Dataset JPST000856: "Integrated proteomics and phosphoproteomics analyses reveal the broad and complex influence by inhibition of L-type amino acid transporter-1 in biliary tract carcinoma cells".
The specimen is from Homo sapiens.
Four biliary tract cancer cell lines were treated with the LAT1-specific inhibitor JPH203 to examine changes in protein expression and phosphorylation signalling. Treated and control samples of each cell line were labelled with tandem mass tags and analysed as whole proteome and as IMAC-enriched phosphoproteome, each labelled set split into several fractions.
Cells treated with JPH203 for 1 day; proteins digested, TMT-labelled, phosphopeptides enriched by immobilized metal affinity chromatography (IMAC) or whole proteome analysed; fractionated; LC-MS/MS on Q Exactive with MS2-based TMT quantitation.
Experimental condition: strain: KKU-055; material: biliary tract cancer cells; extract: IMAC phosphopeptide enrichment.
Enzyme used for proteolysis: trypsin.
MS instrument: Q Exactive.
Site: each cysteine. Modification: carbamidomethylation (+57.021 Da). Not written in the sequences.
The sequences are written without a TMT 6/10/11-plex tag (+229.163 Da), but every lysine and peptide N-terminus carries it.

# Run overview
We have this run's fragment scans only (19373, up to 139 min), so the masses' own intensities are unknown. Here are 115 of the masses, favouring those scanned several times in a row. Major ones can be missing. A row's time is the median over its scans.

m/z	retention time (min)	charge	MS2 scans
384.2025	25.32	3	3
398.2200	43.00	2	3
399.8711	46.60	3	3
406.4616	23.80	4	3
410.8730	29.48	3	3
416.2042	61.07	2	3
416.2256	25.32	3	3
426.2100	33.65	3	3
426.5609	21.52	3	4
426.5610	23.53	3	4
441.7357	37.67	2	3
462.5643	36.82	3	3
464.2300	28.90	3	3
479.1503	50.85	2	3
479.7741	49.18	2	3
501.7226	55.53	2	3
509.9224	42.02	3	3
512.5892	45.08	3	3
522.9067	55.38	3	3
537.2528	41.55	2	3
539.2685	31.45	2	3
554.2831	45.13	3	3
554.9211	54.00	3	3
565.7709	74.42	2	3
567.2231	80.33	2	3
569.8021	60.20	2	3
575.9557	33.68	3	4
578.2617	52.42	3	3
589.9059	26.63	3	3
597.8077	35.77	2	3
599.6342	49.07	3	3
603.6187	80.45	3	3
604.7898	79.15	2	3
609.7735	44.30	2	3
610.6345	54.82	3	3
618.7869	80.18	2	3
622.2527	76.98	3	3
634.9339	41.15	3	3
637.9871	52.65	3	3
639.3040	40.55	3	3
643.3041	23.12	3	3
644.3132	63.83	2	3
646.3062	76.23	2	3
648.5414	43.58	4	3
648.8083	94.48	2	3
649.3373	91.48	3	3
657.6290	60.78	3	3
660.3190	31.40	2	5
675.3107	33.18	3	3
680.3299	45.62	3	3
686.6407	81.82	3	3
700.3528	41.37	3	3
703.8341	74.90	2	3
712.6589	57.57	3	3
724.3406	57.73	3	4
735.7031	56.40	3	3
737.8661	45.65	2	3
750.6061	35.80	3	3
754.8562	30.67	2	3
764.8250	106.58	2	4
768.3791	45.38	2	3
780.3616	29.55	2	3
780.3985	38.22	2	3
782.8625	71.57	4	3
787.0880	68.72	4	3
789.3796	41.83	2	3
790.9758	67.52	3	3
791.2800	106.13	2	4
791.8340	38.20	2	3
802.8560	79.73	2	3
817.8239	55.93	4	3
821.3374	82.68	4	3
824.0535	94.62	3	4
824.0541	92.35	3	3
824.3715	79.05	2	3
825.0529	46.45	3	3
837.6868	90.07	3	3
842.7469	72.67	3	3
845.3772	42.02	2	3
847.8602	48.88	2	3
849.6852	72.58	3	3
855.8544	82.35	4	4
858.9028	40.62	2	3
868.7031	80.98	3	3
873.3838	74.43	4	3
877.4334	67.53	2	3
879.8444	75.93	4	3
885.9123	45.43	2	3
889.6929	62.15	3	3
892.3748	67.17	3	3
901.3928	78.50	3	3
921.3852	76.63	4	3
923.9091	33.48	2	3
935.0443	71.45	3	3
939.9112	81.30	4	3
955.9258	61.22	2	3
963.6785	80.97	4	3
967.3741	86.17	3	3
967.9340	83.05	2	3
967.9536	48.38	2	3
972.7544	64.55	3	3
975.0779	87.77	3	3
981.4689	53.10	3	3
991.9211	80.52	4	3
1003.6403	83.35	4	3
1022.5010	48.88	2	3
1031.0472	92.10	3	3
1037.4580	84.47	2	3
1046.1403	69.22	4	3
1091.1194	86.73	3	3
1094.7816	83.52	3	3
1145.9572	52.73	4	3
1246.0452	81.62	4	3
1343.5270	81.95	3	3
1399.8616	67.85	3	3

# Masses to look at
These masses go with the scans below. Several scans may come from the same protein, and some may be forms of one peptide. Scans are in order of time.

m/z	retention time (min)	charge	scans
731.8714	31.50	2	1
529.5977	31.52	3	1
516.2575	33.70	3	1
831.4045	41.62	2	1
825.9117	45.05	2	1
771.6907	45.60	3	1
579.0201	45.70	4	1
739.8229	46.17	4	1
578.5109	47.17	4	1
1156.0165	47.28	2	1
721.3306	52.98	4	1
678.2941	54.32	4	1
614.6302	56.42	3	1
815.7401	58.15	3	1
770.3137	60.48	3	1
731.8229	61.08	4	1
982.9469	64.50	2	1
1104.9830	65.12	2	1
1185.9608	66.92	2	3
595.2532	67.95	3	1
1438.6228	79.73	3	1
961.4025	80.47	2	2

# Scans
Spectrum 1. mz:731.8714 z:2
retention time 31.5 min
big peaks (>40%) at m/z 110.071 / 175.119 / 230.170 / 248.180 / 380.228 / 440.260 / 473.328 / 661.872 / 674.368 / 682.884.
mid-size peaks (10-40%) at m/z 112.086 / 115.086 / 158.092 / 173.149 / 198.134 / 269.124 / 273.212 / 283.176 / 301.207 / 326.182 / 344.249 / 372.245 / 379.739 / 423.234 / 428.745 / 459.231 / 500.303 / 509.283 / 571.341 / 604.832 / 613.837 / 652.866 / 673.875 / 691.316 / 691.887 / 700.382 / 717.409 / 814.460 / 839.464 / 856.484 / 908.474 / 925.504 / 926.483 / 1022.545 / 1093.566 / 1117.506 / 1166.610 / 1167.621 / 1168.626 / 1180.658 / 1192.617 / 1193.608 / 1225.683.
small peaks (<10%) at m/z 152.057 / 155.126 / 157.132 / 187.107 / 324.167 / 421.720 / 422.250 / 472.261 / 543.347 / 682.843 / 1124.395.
Proposed peptide: AAQAERS[Phospho]PPAR
Probability correct: 99%
Protein: Zinc finger protein 445 (ZNF445, P59923)
Matched peaks:
* 175.119 = y1
* 440.260 = y4
* 301.207 = b1
* 372.245 = b2
* 500.303 = b3
* 571.341 = b4
* 700.382 = b5
* 856.484 = b6
* 428.745 = b6(2+)
* 158.092 = y1-NH3
* 326.182 = y3-NH3
* 422.250 = y4-H2O
* 423.234 = y4-NH3
* 509.283 = y5-H3PO4
* 839.464 = b6-NH3
* 925.504 = b7-H3PO4
* 273.212 = a1
* 344.249 = a2
* 543.347 = a4
* 682.884 = p-H3PO4(2+)
* 112.086 = immonium R-NH3
* 230.170 = intact tag

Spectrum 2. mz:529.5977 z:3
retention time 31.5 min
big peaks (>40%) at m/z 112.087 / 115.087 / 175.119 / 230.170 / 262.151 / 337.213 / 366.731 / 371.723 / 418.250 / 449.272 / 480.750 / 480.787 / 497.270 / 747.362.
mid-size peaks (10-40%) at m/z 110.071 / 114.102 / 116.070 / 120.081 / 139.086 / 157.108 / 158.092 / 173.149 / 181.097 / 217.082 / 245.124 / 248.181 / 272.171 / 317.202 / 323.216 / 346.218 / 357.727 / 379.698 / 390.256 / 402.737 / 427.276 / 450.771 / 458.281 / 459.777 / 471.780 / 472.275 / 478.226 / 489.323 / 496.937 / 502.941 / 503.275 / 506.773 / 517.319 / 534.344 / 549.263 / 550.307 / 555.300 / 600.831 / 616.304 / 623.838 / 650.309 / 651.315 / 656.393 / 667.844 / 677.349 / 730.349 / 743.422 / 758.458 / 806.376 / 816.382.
Proposed peptide: STVRS[Phospho]PTASESR
Probability correct: 99%
Protein: Folliculin (FLCN, Q8NFG4)
Matched peaks:
* 175.119 = y1
* 262.151 = y2
* 478.226 = y4
* 549.263 = y5
* 650.309 = y6
* 747.362 = y7
* 317.202 = b1
* 418.250 = b2
* 517.319 = b3
* 337.213 = b4(2+)
* 157.108 = y1-H2O
* 158.092 = y1-NH3
* 245.124 = y2-NH3
* 816.382 = y8-H3PO4
* 656.393 = b4-NH3
* 371.723 = b5-H3PO4(2+)
* 390.256 = a2
* 489.323 = a3
* 496.937 = p-H3PO4(3+)
* 112.087 = immonium R-NH3
* 230.170 = intact tag

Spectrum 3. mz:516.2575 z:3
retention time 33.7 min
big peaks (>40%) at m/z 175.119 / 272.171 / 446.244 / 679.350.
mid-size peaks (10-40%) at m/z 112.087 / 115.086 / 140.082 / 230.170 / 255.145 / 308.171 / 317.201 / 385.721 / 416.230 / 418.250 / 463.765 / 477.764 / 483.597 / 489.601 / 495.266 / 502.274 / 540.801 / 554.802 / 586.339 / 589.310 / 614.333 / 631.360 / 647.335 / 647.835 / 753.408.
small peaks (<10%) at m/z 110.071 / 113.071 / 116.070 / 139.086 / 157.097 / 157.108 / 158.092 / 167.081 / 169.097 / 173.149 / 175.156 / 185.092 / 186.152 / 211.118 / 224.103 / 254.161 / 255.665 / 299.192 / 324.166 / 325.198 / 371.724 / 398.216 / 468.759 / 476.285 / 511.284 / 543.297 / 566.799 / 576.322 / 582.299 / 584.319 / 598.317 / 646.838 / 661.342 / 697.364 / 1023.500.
Proposed peptide: SEPARPSPGS[Phospho]PR
Probability correct: 99%
Protein: Small conductance calcium-activated potassium channel protein 1 (KCNN1, Q92952)
Matched peaks:
* 175.119 = y1
* 272.171 = y2
* 317.201 = b1
* 446.244 = b2
* 543.297 = b3
* 614.333 = b4
* 385.721 = b5(2+)
* 477.764 = b7(2+)
* 554.802 = b9(2+)
* 157.108 = y1-H2O
* 158.092 = y1-NH3
* 254.161 = y2-H2O
* 255.145 = y2-NH3
* 398.216 = y4-H3PO4
* 495.266 = y5-H3PO4
* 582.299 = y6-H3PO4
* 679.350 = y7-H3PO4
* 502.274 = y10-H3PO4(2+)
* 566.799 = y11-H3PO4(2+)
* 753.408 = b5-NH3
* 468.759 = b7-H2O(2+)
* 589.310 = b10-H3PO4(2+)
* 418.250 = a2
* 586.339 = a4
* 483.597 = p-H3PO4(3+)
* 157.097 = internal-PS-CO
* 167.081 = internal-PS-H2O
* 169.097 = internal-PA
* 185.092 = internal-PS
* 325.198 = internal-PAR
* 112.087 = immonium R-NH3
* 230.170 = intact tag

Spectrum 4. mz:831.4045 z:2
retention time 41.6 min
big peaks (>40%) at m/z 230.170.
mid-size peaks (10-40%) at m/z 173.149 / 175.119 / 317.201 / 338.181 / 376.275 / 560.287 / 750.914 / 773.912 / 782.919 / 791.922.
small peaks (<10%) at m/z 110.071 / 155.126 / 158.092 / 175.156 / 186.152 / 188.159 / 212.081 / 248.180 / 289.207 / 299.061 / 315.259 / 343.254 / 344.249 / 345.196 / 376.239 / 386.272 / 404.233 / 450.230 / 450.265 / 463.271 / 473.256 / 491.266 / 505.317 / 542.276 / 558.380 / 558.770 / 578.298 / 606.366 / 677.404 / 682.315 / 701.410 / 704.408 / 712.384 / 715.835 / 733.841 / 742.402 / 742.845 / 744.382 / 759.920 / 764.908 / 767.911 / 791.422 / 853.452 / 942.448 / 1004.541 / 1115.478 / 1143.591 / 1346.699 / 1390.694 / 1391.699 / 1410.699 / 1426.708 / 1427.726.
Proposed peptide: SSSS[Phospho]PTEATEK
Probability correct: 90%
Other contenders: SSSSPT[Phospho]EATEK (confidence 10%)
Too few site-determining ions to place the modification firmly.
Protein: C-type mannose receptor 2 (MRC2, Q9UBG0)
Matched peaks (top candidate):
* 376.275 = y1
* 505.317 = y2
* 606.366 = y3
* 677.404 = y4
* 1004.541 = y7
* 317.201 = b1
* 404.233 = b2
* 491.266 = b3
* 473.256 = b3-H2O
* 560.287 = b4-H3PO4
* 289.207 = a1
* 376.239 = a2
* 463.271 = a3
* 230.170 = intact tag

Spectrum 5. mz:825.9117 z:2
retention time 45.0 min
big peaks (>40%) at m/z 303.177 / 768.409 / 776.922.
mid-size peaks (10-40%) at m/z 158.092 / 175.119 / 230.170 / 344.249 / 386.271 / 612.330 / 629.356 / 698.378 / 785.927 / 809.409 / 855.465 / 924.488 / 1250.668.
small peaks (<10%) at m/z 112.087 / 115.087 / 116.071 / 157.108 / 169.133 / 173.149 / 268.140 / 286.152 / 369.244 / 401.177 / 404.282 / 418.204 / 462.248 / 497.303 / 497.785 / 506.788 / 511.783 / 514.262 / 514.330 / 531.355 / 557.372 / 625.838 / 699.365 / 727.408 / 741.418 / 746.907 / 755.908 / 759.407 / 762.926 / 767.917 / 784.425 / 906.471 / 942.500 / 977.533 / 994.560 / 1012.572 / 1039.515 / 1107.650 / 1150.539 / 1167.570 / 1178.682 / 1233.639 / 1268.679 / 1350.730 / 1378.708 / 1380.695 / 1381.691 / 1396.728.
Proposed peptide: RQDS[Phospho]AGPVLDGAR
Probability correct: 99%
Protein: Cingulin-like protein 1 (CGNL1, Q0VF96)
Matched peaks:
* 175.119 = y1
* 303.177 = y3
* 418.204 = y4
* 727.408 = y7
* 784.425 = y8
* 855.465 = y9
* 386.271 = b1
* 514.330 = b2
* 629.356 = b3
* 157.108 = y1-H2O
* 158.092 = y1-NH3
* 286.152 = y3-NH3
* 401.177 = y4-NH3
* 514.262 = y5-NH3
* 924.488 = y10-H3PO4
* 1039.515 = y11-H3PO4
* 1167.570 = y12-H3PO4
* 497.303 = b2-NH3
* 612.330 = b3-NH3
* 698.378 = b4-H3PO4
* 462.248 = b7-H3PO4(2+)
* 511.783 = b8-H3PO4(2+)
* 1250.668 = b10-H3PO4
* 625.838 = b10-H3PO4(2+)
* 776.922 = p-H3PO4(2+)
* 112.087 = immonium R-NH3
* 230.170 = intact tag

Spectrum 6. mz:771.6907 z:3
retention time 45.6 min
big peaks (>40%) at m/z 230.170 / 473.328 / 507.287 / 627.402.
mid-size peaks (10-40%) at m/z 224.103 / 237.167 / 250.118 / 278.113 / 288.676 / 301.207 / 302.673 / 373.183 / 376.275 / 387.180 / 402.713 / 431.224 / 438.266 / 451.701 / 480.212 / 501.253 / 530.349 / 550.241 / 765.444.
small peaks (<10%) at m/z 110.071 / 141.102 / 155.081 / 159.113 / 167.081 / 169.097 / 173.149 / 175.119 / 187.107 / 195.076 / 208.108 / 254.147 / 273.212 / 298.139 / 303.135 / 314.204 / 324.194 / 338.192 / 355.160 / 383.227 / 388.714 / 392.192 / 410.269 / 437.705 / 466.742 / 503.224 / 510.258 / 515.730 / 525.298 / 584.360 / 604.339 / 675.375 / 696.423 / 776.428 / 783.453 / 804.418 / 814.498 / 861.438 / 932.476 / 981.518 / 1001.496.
Proposed peptide: AHS[Phospho]PAEGASVESSS[Phospho]PGPK
Probability correct: 90%
Other contenders: AHS[Phospho]PAEGASVESS[Phospho]SPGPK (confidence 5%)
Too few site-determining ions to place the modification firmly.
Protein: Folliculin (FLCN, Q8NFG4)
Matched peaks (top candidate):
* 376.275 = y1
* 473.328 = y2
* 237.167 = y2(2+)
* 530.349 = y3
* 627.402 = y4
* 314.204 = y4(2+)
* 301.207 = b1
* 438.266 = b2
* 303.135 = b3(2+)
* 387.180 = b5(2+)
* 451.701 = b6(2+)
* 480.212 = b7(2+)
* 515.730 = b8(2+)
* 696.423 = y5-H3PO4
* 783.453 = y6-H3PO4
* 507.287 = b3-H3PO4
* 254.147 = b3-H3PO4(2+)
* 604.339 = b4-H3PO4
* 302.673 = b4-H3PO4(2+)
* 675.375 = b5-H3PO4
* 338.192 = b5-H3PO4(2+)
* 804.418 = b6-H3PO4
* 402.713 = b6-H3PO4(2+)
* 861.438 = b7-H3PO4
* 431.224 = b7-H3PO4(2+)
* 932.476 = b8-H3PO4
* 466.742 = b8-H3PO4(2+)
* 510.258 = b9-H3PO4(2+)
* 550.241 = b9-H2O(2+)
* 273.212 = a1
* 410.269 = a2
* 141.102 = internal-PA-CO
* 155.081 = internal-PG
* 159.113 = internal-SV-CO
* 169.097 = internal-PA
* 187.107 = internal-SV
* 298.139 = internal-PAE
* 355.160 = internal-PAEG
* 110.071 = immonium H
* 230.170 = intact tag

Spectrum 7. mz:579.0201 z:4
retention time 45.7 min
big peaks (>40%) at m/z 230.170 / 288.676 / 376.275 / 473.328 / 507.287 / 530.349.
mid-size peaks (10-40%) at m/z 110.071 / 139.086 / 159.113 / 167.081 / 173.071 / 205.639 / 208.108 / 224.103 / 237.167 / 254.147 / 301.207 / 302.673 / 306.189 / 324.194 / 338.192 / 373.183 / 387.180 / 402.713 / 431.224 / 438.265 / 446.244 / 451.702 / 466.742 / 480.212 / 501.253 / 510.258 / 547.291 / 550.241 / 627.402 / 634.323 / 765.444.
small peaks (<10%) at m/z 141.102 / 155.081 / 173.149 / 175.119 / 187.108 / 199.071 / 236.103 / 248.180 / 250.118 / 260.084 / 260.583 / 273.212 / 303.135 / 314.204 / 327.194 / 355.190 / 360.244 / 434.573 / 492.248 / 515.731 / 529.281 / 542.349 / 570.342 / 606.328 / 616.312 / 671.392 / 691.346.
Proposed peptide: AHS[Phospho]PAEGASVESSS[Phospho]PGPK
Probability correct: 35%
Other contenders: AHS[Phospho]PAEGASVES[Phospho]SSPGPK (confidence 25%); AHS[Phospho]PAEGAS[Phospho]VESSSPGPK (confidence 25%); AHS[Phospho]PAEGASVESS[Phospho]SPGPK (confidence 10%)
Too few site-determining ions to place the modification firmly.
Protein: Folliculin (FLCN, Q8NFG4)
Matched peaks (top candidate):
* 376.275 = y1
* 473.328 = y2
* 237.167 = y2(2+)
* 530.349 = y3
* 627.402 = y4
* 314.204 = y4(2+)
* 301.207 = b1
* 438.265 = b2
* 303.135 = b3(2+)
* 387.180 = b5(2+)
* 451.702 = b6(2+)
* 480.212 = b7(2+)
* 515.731 = b8(2+)
* 507.287 = b3-H3PO4
* 254.147 = b3-H3PO4(2+)
* 302.673 = b4-H3PO4(2+)
* 338.192 = b5-H3PO4(2+)
* 402.713 = b6-H3PO4(2+)
* 431.224 = b7-H3PO4(2+)
* 466.742 = b8-H3PO4(2+)
* 510.258 = b9-H3PO4(2+)
* 550.241 = b9-H2O(2+)
* 273.212 = a1
* 155.081 = internal-PG
* 159.113 = internal-SV-CO
* 187.108 = internal-SV
* 110.071 = immonium H
* 230.170 = intact tag

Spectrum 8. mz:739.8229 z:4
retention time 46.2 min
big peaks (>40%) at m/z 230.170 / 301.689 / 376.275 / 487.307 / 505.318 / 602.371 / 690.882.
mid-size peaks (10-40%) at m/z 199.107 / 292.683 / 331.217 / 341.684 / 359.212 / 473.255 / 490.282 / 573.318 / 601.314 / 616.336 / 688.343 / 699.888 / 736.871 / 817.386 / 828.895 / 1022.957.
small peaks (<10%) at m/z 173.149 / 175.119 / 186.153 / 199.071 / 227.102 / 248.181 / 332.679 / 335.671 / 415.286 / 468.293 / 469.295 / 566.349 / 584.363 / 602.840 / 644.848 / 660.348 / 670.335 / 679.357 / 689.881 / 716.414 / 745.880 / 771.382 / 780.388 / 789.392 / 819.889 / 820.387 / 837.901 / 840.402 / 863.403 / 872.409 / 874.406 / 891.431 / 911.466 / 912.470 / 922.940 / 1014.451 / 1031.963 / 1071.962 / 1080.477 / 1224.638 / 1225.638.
Proposed peptide: ENQSEGKGS[Phospho]DSDS[Phospho]EGDNPEK
Probability correct: 90%
Protein: Vacuolar protein sorting-associated protein 4A (VPS4A, Q9UN37)
Matched peaks:
* 376.275 = y1
* 505.318 = y2
* 602.371 = y3
* 301.689 = y3(2+)
* 716.414 = y4
* 359.212 = b1
* 473.255 = b2
* 601.314 = b3
* 688.343 = b4
* 817.386 = b5
* 874.406 = b6
* 616.336 = b7(2+)
* 644.848 = b8(2+)
* 487.307 = y2-H2O
* 584.363 = y3-H2O
* 292.683 = y3-H2O(2+)
* 670.335 = b4-H2O
* 679.357 = b9-H3PO4(2+)
* 736.871 = b10-H3PO4(2+)
* 780.388 = b11-H3PO4(2+)
* 837.901 = b12-H3PO4(2+)
* 331.217 = a1
* 573.318 = a3
* 660.348 = a4
* 789.392 = a5
* 199.107 = internal-PE-CO
* 227.102 = internal-PE
* 415.286 = internal-GK
* 230.170 = intact tag

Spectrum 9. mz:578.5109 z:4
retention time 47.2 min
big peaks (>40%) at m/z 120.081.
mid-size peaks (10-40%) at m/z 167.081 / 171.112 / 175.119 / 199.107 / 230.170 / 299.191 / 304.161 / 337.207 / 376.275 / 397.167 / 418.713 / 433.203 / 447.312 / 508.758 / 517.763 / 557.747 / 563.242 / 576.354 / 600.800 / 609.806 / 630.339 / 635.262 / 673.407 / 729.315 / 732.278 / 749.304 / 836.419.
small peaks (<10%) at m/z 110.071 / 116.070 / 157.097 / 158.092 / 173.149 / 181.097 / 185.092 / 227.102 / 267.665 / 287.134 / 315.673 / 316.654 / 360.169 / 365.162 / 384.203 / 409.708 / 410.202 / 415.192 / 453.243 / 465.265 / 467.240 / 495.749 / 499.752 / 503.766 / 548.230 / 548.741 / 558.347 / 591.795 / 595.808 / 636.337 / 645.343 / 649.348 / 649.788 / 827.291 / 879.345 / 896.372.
Proposed peptide: ERDHS[Phospho]PTPSVFNSDEER
Probability correct: 99%
Protein: Pre-mRNA 3'-end-processing factor FIP1 (FIP1L1, Q6UN15)
Matched peaks:
* 175.119 = y1
* 304.161 = y2
* 433.203 = y3
* 548.230 = y4
* 635.262 = y5
* 749.304 = y6
* 896.372 = y7
* 630.339 = b3
* 315.673 = b3(2+)
* 384.203 = b4(2+)
* 158.092 = y1-NH3
* 287.134 = y2-NH3
* 415.192 = y3-H2O
* 732.278 = y6-NH3
* 879.345 = y7-NH3
* 836.419 = b5-H3PO4
* 418.713 = b5-H3PO4(2+)
* 467.240 = b6-H3PO4(2+)
* 517.763 = b7-H3PO4(2+)
* 557.747 = b7-H2O(2+)
* 609.806 = b9-H3PO4(2+)
* 649.788 = b9-H2O(2+)
* 157.097 = internal-PS-CO
* 167.081 = internal-PS-H2O
* 171.112 = internal-PT-CO
* 181.097 = internal-PT-H2O
* 185.092 = internal-PS
* 199.107 = internal-PT
* 110.071 = immonium H
* 120.081 = immonium F
* 230.170 = intact tag

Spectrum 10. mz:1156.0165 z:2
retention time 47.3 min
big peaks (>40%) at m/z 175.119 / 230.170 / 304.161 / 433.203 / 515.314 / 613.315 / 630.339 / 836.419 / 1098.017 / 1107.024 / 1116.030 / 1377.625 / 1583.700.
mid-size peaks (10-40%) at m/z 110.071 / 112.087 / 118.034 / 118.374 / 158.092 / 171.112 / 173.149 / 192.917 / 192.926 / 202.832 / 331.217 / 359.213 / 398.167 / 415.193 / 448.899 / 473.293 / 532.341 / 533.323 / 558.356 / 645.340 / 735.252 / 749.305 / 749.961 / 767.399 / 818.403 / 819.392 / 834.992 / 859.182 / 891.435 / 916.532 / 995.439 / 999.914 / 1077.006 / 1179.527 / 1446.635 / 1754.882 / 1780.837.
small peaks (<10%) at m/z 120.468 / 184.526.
Same neutral mass as scan 9, at another charge and at about the same time. The peaks in common include scan 9's b3, y1, y2, y3 and y6.
Proposed peptide: ERDHS[Phospho]PTPSVFNSDEER
Probability correct: 99%
Protein: Pre-mRNA 3'-end-processing factor FIP1 (FIP1L1, Q6UN15)
Matched peaks:
* 175.119 = y1
* 304.161 = y2
* 433.203 = y3
* 749.305 = y6
* 995.439 = y8
* 1179.527 = y10
* 1377.625 = y12
* 359.213 = b1
* 515.314 = b2
* 630.339 = b3
* 767.399 = b4
* 158.092 = y1-NH3
* 415.193 = y3-H2O
* 1446.635 = y13-H3PO4
* 1583.700 = y14-H3PO4
* 613.315 = b3-NH3
* 836.419 = b5-H3PO4
* 1780.837 = b14-H3PO4
* 331.217 = a1
* 1107.024 = p-H3PO4(2+)
* 110.071 = immonium H
* 112.087 = immonium R-NH3
* 230.170 = intact tag

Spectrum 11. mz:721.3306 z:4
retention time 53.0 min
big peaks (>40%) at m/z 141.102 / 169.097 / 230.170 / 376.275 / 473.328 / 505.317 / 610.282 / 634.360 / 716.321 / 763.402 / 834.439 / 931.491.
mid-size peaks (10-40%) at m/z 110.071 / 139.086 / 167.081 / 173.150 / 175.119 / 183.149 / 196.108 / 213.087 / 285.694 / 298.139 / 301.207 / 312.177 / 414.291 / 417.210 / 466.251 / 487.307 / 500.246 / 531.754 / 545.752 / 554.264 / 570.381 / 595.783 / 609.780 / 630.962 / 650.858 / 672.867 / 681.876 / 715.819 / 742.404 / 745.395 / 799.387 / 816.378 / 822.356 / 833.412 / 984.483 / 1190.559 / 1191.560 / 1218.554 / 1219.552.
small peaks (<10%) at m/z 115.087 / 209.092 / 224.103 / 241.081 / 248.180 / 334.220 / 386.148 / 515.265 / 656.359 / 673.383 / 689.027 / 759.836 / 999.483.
Proposed peptide: RSEACPCQPDSGS[Phospho]PLPAEEEK
Probability correct: 85%
Other contenders: RSEACPCQPDS[Phospho]GSPLPAEEEK (confidence 10%)
Too few site-determining ions to place the modification firmly.
Protein: Protein scribble homolog (SCRIB, Q14160)
Matched peaks (top candidate):
* 376.275 = y1
* 505.317 = y2
* 634.360 = y3
* 763.402 = y4
* 834.439 = y5
* 931.491 = y6
* 466.251 = y6(2+)
* 673.383 = b4
* 833.412 = b5
* 417.210 = b5(2+)
* 545.752 = b7(2+)
* 1218.554 = b8
* 609.780 = b8(2+)
* 715.819 = b10(2+)
* 487.307 = y2-H2O
* 745.395 = y4-H2O
* 656.359 = b4-NH3
* 816.378 = b5-NH3
* 822.356 = b13-H3PO4(2+)
* 1190.559 = a8
* 298.139 = internal-PAE
* 386.148 = internal-PCQ
* 230.170 = intact tag
* 610.282 = b8(2+) 13C
* 716.321 = b10(2+) 13C
* 1191.560 = a8 13C
* 1219.552 = b8 13C

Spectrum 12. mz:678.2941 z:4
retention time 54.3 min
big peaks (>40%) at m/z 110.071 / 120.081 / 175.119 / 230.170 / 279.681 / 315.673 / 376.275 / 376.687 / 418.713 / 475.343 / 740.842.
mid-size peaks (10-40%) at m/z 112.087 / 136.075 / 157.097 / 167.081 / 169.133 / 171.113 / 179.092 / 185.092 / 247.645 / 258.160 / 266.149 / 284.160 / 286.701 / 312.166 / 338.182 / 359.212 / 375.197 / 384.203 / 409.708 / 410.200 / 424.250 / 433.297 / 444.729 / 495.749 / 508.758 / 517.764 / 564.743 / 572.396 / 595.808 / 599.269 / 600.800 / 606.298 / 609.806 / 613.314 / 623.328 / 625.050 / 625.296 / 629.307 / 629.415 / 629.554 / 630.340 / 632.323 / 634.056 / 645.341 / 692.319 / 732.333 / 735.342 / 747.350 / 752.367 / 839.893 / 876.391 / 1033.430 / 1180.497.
Against scan 10, this peptide measures about 399.13 Da heavier. Recurring here: scan 10's b1, b3 and y1.
Proposed peptide: ERDHS[Phospho]PTPSVFNS[Phospho]DEERYR
Probability correct: 90%
Other contenders: ERDHS[Phospho]PTPS[Phospho]VFNSDEERYR (confidence 10%)
Too few site-determining ions to place the modification firmly.
Protein: Pre-mRNA 3'-end-processing factor FIP1 (FIP1L1, Q6UN15)
Matched peaks (top candidate):
* 175.119 = y1
* 338.182 = y2
* 247.645 = y3(2+)
* 623.328 = y4
* 312.166 = y4(2+)
* 752.367 = y5
* 376.687 = y5(2+)
* 359.212 = b1
* 258.160 = b2(2+)
* 630.340 = b3
* 315.673 = b3(2+)
* 384.203 = b4(2+)
* 606.298 = y4-NH3
* 735.342 = y5-NH3
* 599.269 = y9-H3PO4(2+)
* 692.319 = y11-H3PO4(2+)
* 740.842 = y12-H3PO4(2+)
* 839.893 = y14-H3PO4(2+)
* 613.314 = b3-NH3
* 375.197 = b4-H2O(2+)
* 418.713 = b5-H3PO4(2+)
* 517.764 = b7-H3PO4(2+)
* 609.806 = b9-H3PO4(2+)
* 157.097 = internal-PS-CO
* 167.081 = internal-PS-H2O
* 185.092 = internal-PS
* 266.149 = internal-PSV-H2O
* 284.160 = internal-PSV
* 110.071 = immonium H
* 112.087 = immonium R-NH3
* 120.081 = immonium F
* 136.075 = immonium Y
* 230.170 = intact tag

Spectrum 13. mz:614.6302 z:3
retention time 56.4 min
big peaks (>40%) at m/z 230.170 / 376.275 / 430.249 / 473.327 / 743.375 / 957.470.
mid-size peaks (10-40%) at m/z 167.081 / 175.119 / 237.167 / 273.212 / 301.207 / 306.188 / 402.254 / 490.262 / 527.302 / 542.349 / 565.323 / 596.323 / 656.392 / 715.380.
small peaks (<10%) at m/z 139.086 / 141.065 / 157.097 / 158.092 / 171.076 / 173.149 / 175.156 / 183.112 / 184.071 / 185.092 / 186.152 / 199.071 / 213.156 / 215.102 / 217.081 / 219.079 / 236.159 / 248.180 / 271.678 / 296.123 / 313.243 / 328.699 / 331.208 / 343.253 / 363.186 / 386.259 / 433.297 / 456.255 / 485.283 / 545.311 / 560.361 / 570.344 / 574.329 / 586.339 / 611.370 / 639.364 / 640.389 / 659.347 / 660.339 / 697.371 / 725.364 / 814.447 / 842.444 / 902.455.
Proposed peptide: AEPSEVDMNS[Phospho]PK
Probability correct: 99%
Protein: Nucleolar RNA helicase 2 (DDX21, Q9NR30)
Matched peaks:
* 376.275 = y1
* 473.327 = y2
* 237.167 = y2(2+)
* 301.207 = b1
* 430.249 = b2
* 527.302 = b3
* 743.375 = b5
* 842.444 = b6
* 957.470 = b7
* 542.349 = y3-H3PO4
* 271.678 = y3-H3PO4(2+)
* 656.392 = y4-H3PO4
* 328.699 = y4-H3PO4(2+)
* 902.455 = y6-H3PO4
* 596.323 = b4-H2O
* 725.364 = b5-H2O
* 273.212 = a1
* 402.254 = a2
* 715.380 = a5
* 814.447 = a6
* 157.097 = internal-PS-CO
* 167.081 = internal-PS-H2O
* 185.092 = internal-PS
* 199.071 = internal-SE-H2O
* 215.102 = internal-VD
* 217.081 = internal-SE
* 230.170 = intact tag

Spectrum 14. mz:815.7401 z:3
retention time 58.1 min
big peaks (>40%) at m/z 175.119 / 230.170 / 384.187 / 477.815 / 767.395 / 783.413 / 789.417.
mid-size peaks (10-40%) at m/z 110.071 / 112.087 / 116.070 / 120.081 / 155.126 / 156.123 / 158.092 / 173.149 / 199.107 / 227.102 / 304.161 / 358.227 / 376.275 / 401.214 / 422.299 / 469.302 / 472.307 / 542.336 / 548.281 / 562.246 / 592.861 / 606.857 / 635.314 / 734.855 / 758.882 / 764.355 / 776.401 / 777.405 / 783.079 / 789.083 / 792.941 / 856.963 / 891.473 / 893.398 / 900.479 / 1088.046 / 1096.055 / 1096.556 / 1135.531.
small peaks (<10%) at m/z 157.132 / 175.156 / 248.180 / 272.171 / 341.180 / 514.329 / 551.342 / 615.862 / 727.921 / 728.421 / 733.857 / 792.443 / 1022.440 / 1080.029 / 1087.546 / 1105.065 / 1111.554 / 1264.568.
Proposed peptide: QRKT[Phospho]EELEEESFPER
Probability correct: 99%
Protein: Thyroid hormone receptor-associated protein 3 (THRAP3, Q9Y2W1)
Matched peaks:
* 175.119 = y1
* 304.161 = y2
* 401.214 = y3
* 548.281 = y4
* 635.314 = y5
* 764.355 = y6
* 893.398 = y7
* 1022.440 = y8
* 1135.531 = y9
* 1264.568 = y10
* 358.227 = b1
* 514.329 = b2
* 158.092 = y1-NH3
* 384.187 = y3-NH3
* 477.815 = b4-H3PO4(2+)
* 542.336 = b5-H3PO4(2+)
* 606.857 = b6-H3PO4(2+)
* 727.921 = b8-H3PO4(2+)
* 792.443 = b9-H3PO4(2+)
* 856.963 = b10-H3PO4(2+)
* 900.479 = b11-H3PO4(2+)
* 783.079 = p-H3PO4(3+)
* 112.087 = immonium R-NH3
* 120.081 = immonium F
* 230.170 = intact tag
* 728.421 = b8-H3PO4(2+) 13C
* 783.413 = p-H3PO4(3+) 13C
* 792.941 = b9-H3PO4(2+) 13C

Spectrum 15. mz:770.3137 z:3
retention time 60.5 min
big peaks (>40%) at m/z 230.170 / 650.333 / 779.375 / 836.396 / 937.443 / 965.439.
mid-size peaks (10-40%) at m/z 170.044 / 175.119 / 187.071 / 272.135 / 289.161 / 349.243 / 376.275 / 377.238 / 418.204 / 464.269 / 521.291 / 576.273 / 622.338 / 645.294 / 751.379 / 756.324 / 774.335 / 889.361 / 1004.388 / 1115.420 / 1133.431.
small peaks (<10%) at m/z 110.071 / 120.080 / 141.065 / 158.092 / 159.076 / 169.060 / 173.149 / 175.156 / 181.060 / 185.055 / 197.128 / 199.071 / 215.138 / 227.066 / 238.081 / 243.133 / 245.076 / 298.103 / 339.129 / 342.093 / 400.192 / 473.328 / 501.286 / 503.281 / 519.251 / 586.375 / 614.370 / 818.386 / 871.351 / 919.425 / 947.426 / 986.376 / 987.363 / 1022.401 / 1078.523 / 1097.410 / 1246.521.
Proposed peptide: FSGEEGEIEDDES[Phospho]GTENR
Probability correct: 99%
Protein: Thyroid hormone receptor-associated protein 3 (THRAP3, Q9Y2W1)
Matched peaks:
* 175.119 = y1
* 289.161 = y2
* 418.204 = y3
* 519.251 = y4
* 576.273 = y5
* 377.238 = b1
* 464.269 = b2
* 521.291 = b3
* 650.333 = b4
* 779.375 = b5
* 836.396 = b6
* 965.439 = b7
* 1078.523 = b8
* 158.092 = y1-NH3
* 272.135 = y2-NH3
* 400.192 = y3-H2O
* 645.294 = y6-H3PO4
* 774.335 = y7-H3PO4
* 889.361 = y8-H3PO4
* 1004.388 = y9-H3PO4
* 1133.431 = y10-H3PO4
* 1246.521 = y11-H3PO4
* 503.281 = b3-H2O
* 818.386 = b6-H2O
* 947.426 = b7-H2O
* 349.243 = a1
* 622.338 = a4
* 751.379 = a5
* 937.443 = a7
* 141.065 = internal-GT-H2O
* 159.076 = internal-GT
* 169.060 = internal-GE-H2O
* 187.071 = internal-GE
* 215.138 = internal-EI-CO
* 227.066 = internal-ED-H2O
* 243.133 = internal-EI
* 245.076 = internal-ED
* 120.080 = immonium F
* 230.170 = intact tag

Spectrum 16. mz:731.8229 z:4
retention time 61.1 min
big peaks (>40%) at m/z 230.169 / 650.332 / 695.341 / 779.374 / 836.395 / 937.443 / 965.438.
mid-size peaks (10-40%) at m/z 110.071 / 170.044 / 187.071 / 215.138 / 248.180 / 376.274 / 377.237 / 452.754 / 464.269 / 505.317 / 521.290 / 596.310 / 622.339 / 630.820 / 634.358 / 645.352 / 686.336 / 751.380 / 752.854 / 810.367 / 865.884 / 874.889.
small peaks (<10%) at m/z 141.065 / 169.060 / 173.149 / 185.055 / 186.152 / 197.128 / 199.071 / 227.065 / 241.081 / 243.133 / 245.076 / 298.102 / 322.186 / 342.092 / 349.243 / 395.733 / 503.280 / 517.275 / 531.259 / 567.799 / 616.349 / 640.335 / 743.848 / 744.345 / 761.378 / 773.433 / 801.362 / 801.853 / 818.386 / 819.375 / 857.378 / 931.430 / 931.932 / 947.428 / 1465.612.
Against scan 15, the neutral mass is about 615.34 Da heavier. Shared peaks include scan 15's b1, b2, b3, b4, b5, b6 and b7.
Proposed peptide: FSGEEGEIEDDES[Phospho]GTENREEK
Probability correct: 99%
Protein: Thyroid hormone receptor-associated protein 3 (THRAP3, Q9Y2W1)
Matched peaks:
* 376.274 = y1
* 505.317 = y2
* 634.358 = y3
* 395.733 = y4(2+)
* 452.754 = y5(2+)
* 517.275 = y6(2+)
* 567.799 = y7(2+)
* 596.310 = y8(2+)
* 377.237 = b1
* 464.269 = b2
* 521.290 = b3
* 650.332 = b4
* 779.374 = b5
* 836.395 = b6
* 965.438 = b7
* 616.349 = y3-H2O
* 773.433 = y4-NH3
* 630.820 = y9-H3PO4(2+)
* 695.341 = y10-H3PO4(2+)
* 752.854 = y11-H3PO4(2+)
* 810.367 = y12-H3PO4(2+)
* 874.889 = y13-H3PO4(2+)
* 931.430 = y14-H3PO4(2+)
* 503.280 = b3-H2O
* 818.386 = b6-H2O
* 947.428 = b7-H2O
* 349.243 = a1
* 622.339 = a4
* 751.380 = a5
* 937.443 = a7
* 169.060 = internal-GE-H2O
* 187.071 = internal-GE
* 215.138 = internal-EI-CO
* 227.065 = internal-ED-H2O
* 243.133 = internal-EI
* 245.076 = internal-ED
* 230.169 = intact tag
* 931.932 = y14-H3PO4(2+) 13C

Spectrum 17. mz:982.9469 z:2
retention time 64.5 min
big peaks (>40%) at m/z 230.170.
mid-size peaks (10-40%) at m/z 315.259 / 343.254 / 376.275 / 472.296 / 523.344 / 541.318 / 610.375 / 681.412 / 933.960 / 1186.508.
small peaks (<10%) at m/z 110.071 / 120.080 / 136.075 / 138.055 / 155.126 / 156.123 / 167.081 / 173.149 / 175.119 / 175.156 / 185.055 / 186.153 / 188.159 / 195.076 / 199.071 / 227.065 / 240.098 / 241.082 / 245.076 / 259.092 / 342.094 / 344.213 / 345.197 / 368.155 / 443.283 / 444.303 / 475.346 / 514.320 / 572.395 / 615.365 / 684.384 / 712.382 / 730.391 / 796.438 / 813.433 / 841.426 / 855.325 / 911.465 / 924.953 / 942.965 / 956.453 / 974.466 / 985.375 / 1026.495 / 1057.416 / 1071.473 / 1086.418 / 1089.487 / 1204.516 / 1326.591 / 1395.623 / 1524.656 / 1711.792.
Proposed peptide: IES[Phospho]GNEDDDASFK
Probability correct: 99%
Protein: Eukaryotic translation initiation factor 5B (EIF5B, O60841)
Matched peaks:
* 376.275 = y1
* 523.344 = y2
* 610.375 = y3
* 681.412 = y4
* 796.438 = y5
* 911.465 = y6
* 1026.495 = y7
* 1326.591 = y10
* 343.254 = b1
* 472.296 = b2
* 1395.623 = y11-H3PO4
* 1524.656 = y12-H3PO4
* 541.318 = b3-H3PO4
* 712.382 = b5-H3PO4
* 841.426 = b6-H3PO4
* 956.453 = b7-H3PO4
* 1071.473 = b8-H3PO4
* 1186.508 = b9-H3PO4
* 315.259 = a1
* 444.303 = a2
* 933.960 = p-H3PO4(2+)
* 227.065 = internal-ED-H2O
* 245.076 = internal-ED
* 120.080 = immonium F
* 230.170 = intact tag

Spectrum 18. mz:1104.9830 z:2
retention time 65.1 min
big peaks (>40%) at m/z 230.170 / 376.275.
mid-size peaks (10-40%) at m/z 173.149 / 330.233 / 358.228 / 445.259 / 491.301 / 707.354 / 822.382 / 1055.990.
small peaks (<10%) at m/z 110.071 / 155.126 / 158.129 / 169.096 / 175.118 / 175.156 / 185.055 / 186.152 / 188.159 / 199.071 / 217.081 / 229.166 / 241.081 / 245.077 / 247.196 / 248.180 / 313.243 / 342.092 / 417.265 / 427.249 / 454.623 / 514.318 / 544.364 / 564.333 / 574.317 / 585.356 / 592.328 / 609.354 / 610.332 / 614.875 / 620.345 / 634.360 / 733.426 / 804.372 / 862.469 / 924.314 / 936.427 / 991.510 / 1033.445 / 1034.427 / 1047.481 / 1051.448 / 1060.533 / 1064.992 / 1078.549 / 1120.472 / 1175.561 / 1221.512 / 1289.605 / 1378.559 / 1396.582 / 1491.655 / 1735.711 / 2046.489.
Proposed peptide: QSFDDNDS[Phospho]EELEDK
Probability correct: 99%
Protein: Eukaryotic translation initiation factor 5B (EIF5B, O60841)
Matched peaks:
* 376.275 = y1
* 491.301 = y2
* 620.345 = y3
* 733.426 = y4
* 862.469 = y5
* 991.510 = y6
* 358.228 = b1
* 445.259 = b2
* 592.328 = b3
* 707.354 = b4
* 822.382 = b5
* 936.427 = b6
* 1051.448 = b7
* 1060.533 = y7-H3PO4
* 1175.561 = y8-H3PO4
* 1289.605 = y9-H3PO4
* 427.249 = b2-H2O
* 574.317 = b3-H2O
* 804.372 = b5-H2O
* 1033.445 = b7-H2O
* 1034.427 = b7-NH3
* 1120.472 = b8-H3PO4
* 1378.559 = b10-H3PO4
* 1735.711 = b13-H3PO4
* 330.233 = a1
* 417.265 = a2
* 564.333 = a3
* 1055.990 = p-H3PO4(2+)
* 217.081 = internal-ED-CO
* 245.077 = internal-ED
* 230.170 = intact tag

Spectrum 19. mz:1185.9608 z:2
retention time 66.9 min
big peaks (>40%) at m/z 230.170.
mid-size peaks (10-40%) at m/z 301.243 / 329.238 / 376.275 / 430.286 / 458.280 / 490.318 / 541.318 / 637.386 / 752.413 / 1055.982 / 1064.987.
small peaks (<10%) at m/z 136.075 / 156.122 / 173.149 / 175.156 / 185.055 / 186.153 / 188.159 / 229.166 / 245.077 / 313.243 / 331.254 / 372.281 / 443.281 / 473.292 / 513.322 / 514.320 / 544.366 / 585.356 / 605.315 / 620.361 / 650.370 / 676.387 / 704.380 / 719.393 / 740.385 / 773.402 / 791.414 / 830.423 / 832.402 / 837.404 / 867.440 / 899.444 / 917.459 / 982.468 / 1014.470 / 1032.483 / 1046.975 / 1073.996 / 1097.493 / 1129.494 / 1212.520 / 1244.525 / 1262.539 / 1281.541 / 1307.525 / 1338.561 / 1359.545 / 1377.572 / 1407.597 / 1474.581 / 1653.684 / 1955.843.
Proposed peptide: VEM[Oxidation]YS[Phospho]GS[Phospho]DDDDDFNK
Probability correct: 95%
Protein: Eukaryotic translation initiation factor 5B (EIF5B, O60841)
Matched peaks:
* 376.275 = y1
* 490.318 = y2
* 637.386 = y3
* 752.413 = y4
* 867.440 = y5
* 982.468 = y6
* 1097.493 = y7
* 1212.520 = y8
* 329.238 = b1
* 458.280 = b2
* 605.315 = b3
* 473.292 = y2-NH3
* 620.361 = y3-NH3
* 1281.541 = y9-H3PO4
* 1338.561 = y10-H3PO4
* 541.318 = b3-CH4SO
* 704.380 = b4-CH4SO
* 837.404 = b5-H3PO4
* 301.243 = a1
* 430.286 = a2
* 136.075 = immonium Y
* 230.170 = intact tag

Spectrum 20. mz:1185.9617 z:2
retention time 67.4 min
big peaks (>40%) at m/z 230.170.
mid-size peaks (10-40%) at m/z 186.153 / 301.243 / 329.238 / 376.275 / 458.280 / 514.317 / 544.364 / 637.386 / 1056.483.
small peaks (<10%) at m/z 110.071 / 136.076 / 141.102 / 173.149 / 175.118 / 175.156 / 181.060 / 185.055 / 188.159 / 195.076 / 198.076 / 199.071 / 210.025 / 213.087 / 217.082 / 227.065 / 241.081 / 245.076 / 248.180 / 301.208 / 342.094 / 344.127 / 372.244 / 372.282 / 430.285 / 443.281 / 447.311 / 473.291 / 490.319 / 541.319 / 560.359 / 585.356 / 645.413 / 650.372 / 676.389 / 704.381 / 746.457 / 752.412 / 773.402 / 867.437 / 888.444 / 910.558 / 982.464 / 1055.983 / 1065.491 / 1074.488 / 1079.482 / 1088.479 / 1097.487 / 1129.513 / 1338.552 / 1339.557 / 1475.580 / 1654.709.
Proposed peptide: VEM[Oxidation]Y[Phospho]SGS[Phospho]DDDDDFNK
Probability correct: 35%
Other contenders: VEM[Oxidation]YS[Phospho]GS[Phospho]DDDDDFNK (confidence 30%); VEM[Oxidation]Y[Phospho]S[Phospho]GSDDDDDFNK (confidence 30%)
Too few site-determining ions to place the modification firmly.
Protein: Eukaryotic translation initiation factor 5B (EIF5B, O60841)
Matched peaks (top candidate):
* 376.275 = y1
* 490.319 = y2
* 637.386 = y3
* 752.412 = y4
* 867.437 = y5
* 982.464 = y6
* 1097.487 = y7
* 329.238 = b1
* 458.280 = b2
* 473.291 = y2-NH3
* 1079.482 = y7-H2O
* 1338.552 = y10-H3PO4
* 541.319 = b3-CH4SO
* 301.243 = a1
* 430.285 = a2
* 136.076 = immonium Y
* 230.170 = intact tag
* 1339.557 = y10-H3PO4 13C

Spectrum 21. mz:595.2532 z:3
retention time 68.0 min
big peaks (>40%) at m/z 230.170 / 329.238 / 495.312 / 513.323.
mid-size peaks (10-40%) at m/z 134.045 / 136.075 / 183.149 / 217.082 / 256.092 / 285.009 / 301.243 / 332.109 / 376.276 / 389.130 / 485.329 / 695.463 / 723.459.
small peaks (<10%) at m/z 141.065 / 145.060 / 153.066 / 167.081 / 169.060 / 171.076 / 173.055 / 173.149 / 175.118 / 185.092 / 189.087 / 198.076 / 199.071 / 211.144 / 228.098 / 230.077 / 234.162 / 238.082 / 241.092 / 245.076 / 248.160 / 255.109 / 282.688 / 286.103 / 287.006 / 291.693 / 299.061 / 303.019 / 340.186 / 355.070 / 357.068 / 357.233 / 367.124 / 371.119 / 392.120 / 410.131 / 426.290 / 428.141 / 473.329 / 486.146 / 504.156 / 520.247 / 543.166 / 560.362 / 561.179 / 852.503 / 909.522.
Proposed peptide: VPSPLEGSEGDGDT[Phospho]D
Probability correct: 90%
Other contenders: VPSPLEGS[Phospho]EGDGDTD (confidence 5%)
Too few site-determining ions to place the modification firmly.
Protein: Pseudouridylate synthase 1 homolog (PUS1, Q9Y606)
Matched peaks (top candidate):
* 134.045 = y1
* 329.238 = b1
* 426.290 = b2
* 513.323 = b3
* 723.459 = b5
* 852.503 = b6
* 909.522 = b7
* 217.082 = y2-H3PO4
* 332.109 = y3-H3PO4
* 389.130 = y4-H3PO4
* 504.156 = y5-H3PO4
* 561.179 = y6-H3PO4
* 495.312 = b3-H2O
* 301.243 = a1
* 485.329 = a3
* 695.463 = a5
* 145.060 = internal-GS
* 167.081 = internal-PS-H2O
* 173.055 = internal-GD
* 183.149 = internal-PL-CO
* 185.092 = internal-PS
* 211.144 = internal-PL
* 230.077 = internal-GDG
* 340.186 = internal-PLE
* 230.170 = intact tag

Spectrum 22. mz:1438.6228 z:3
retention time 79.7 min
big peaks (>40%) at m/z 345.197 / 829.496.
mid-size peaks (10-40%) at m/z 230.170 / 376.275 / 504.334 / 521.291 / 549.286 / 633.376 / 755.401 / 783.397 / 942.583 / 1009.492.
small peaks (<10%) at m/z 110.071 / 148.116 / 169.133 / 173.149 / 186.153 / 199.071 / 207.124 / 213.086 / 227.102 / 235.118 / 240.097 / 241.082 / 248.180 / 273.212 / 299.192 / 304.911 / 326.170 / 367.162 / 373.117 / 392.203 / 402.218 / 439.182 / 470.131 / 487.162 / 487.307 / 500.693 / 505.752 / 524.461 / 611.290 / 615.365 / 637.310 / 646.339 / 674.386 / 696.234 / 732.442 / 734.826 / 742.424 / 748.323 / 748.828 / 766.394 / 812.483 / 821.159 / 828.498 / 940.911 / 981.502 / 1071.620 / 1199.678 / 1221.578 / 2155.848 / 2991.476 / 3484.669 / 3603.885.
Proposed peptide: N[Deamidated]GFPHPEPDCNPS[Phospho]EAAS[Phospho]EESNSEIEQEIPVEQK
Probability correct: 90%
Protein: Nucleolar RNA helicase 2 (DDX21, Q9NR30)
Matched peaks:
* 376.275 = y1
* 504.334 = y2
* 633.376 = y3
* 732.442 = y4
* 829.496 = y5
* 942.583 = y6
* 1071.620 = y7
* 1199.678 = y8
* 345.197 = b1
* 402.218 = b2
* 549.286 = b3
* 646.339 = b4
* 783.397 = b5
* 392.203 = b5(2+)
* 1009.492 = b7
* 1221.578 = b9
* 611.290 = b9(2+)
* 748.323 = b11(2+)
* 487.307 = y2-NH3
* 615.365 = y3-H2O
* 521.291 = a3
* 755.401 = a5
* 981.502 = a7
* 207.124 = internal-PH-CO
* 213.086 = internal-PD
* 227.102 = internal-PE
* 235.118 = internal-PH
* 326.170 = internal-PVE
* 373.117 = internal-PDC
* 439.182 = internal-PEPD
* 487.162 = internal-PDCN
* 110.071 = immonium H
* 230.170 = intact tag
* 748.828 = b11(2+) 13C

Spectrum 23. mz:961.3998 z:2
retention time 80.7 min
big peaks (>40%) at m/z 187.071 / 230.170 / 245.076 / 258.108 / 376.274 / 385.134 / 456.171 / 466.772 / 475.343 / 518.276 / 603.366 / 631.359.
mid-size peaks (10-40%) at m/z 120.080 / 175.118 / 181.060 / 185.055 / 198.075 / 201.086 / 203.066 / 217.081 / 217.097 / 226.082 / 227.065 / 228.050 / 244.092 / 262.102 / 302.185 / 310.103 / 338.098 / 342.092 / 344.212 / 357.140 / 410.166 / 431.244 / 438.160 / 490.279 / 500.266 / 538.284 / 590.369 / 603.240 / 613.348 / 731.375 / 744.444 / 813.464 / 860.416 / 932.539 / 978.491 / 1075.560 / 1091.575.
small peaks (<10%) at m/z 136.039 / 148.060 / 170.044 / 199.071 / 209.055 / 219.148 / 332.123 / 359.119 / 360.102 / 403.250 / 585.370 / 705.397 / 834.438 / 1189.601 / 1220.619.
Proposed peptide: NSSLLS[Phospho]FDNEDENE
Probability correct: 98%
Protein: Uncharacterized protein KIAA1143 (KIAA1143, Q96AT1)
Matched peaks:
* 148.060 = y1
* 262.102 = y2
* 344.212 = b1
* 431.244 = b2
* 518.276 = b3
* 631.359 = b4
* 744.444 = b5
* 244.092 = y2-H2O
* 245.076 = y2-NH3
* 500.266 = b3-H2O
* 613.348 = b4-H2O
* 813.464 = b6-H3PO4
* 1075.560 = b8-H3PO4
* 1189.601 = b9-H3PO4
* 403.250 = a2
* 490.279 = a3
* 603.366 = a4
* 359.119 = internal-DNE
* 120.080 = immonium F
* 230.170 = intact tag

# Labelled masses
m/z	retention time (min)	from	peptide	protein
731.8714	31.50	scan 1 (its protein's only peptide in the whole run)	AAQAERS[Phospho]PPAR	ZNF445 (rests on one peptide)
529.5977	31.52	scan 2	STVRS[Phospho]PTASESR	FLCN
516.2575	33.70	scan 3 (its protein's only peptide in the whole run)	SEPARPSPGS[Phospho]PR	KCNN1 (rests on one peptide)
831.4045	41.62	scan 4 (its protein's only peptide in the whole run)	SSSS[Phospho]PTEATEK (site uncertain)	MRC2 (rests on one peptide)
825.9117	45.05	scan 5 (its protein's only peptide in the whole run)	RQDS[Phospho]AGPVLDGAR	CGNL1 (rests on one peptide)
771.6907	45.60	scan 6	AHS[Phospho]PAEGASVESSS[Phospho]PGPK (site uncertain)	FLCN
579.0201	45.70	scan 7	AHS[Phospho]PAEGASVESSS[Phospho]PGPK (site uncertain)	FLCN
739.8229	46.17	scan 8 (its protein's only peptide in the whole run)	ENQSEGKGS[Phospho]DSDS[Phospho]EGDNPEK	VPS4A (rests on one peptide)
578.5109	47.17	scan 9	ERDHS[Phospho]PTPSVFNSDEER	FIP1L1
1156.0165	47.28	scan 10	ERDHS[Phospho]PTPSVFNSDEER	FIP1L1
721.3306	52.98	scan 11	RSEACPCQPDSGS[Phospho]PLPAEEEK (site uncertain)	SCRIB
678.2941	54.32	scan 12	ERDHS[Phospho]PTPSVFNS[Phospho]DEERYR (site uncertain)	FIP1L1
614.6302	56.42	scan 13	AEPSEVDMNS[Phospho]PK	DDX21
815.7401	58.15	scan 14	QRKT[Phospho]EELEEESFPER	THRAP3
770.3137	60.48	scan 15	FSGEEGEIEDDES[Phospho]GTENR	THRAP3
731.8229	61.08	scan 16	FSGEEGEIEDDES[Phospho]GTENREEK	THRAP3
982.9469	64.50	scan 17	IES[Phospho]GNEDDDASFK	EIF5B
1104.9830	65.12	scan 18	QSFDDNDS[Phospho]EELEDK	EIF5B
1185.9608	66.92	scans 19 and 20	VEM[Oxidation]YS[Phospho]GS[Phospho]DDDDDFNK	EIF5B
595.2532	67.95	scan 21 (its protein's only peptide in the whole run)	VPSPLEGSEGDGDT[Phospho]D (site uncertain)	PUS1 (rests on one peptide)
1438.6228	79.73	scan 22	N[Deamidated]GFPHPEPDCNPS[Phospho]EAAS[Phospho]EESNSEIEQEIPVEQK	DDX21
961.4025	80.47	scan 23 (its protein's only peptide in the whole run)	NSSLLS[Phospho]FDNEDENE	KIAA1143 (rests on one peptide)

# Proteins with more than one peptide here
- Scans 2, 6 and 7: 2 peptides of Folliculin (FLCN, Q8NFG4). These scans cover residues 60-77 and 567-578 of its 579 residues.
- Scans 9, 10 and 12: 2 peptides of Pre-mRNA 3'-end-processing factor FIP1 (FIP1L1, Q6UN15). These scans cover residues 488-506 of its 594 residues.
- Scans 13 and 22: 2 peptides of Nucleolar RNA helicase 2 (DDX21, Q9NR30). These scans cover residues 62-73 and 152-184 of its 783 residues.
- Scans 14, 15 and 16: 3 peptides of Thyroid hormone receptor-associated protein 3 (THRAP3, Q9Y2W1). These scans cover residues 484-498 and 927-947 of its 955 residues.
- Scans 17, 18, 19 and 20: 3 peptides of Eukaryotic translation initiation factor 5B (EIF5B, O60841). These scans cover residues 106-119, 131-145 and 212-224 of its 1220 residues.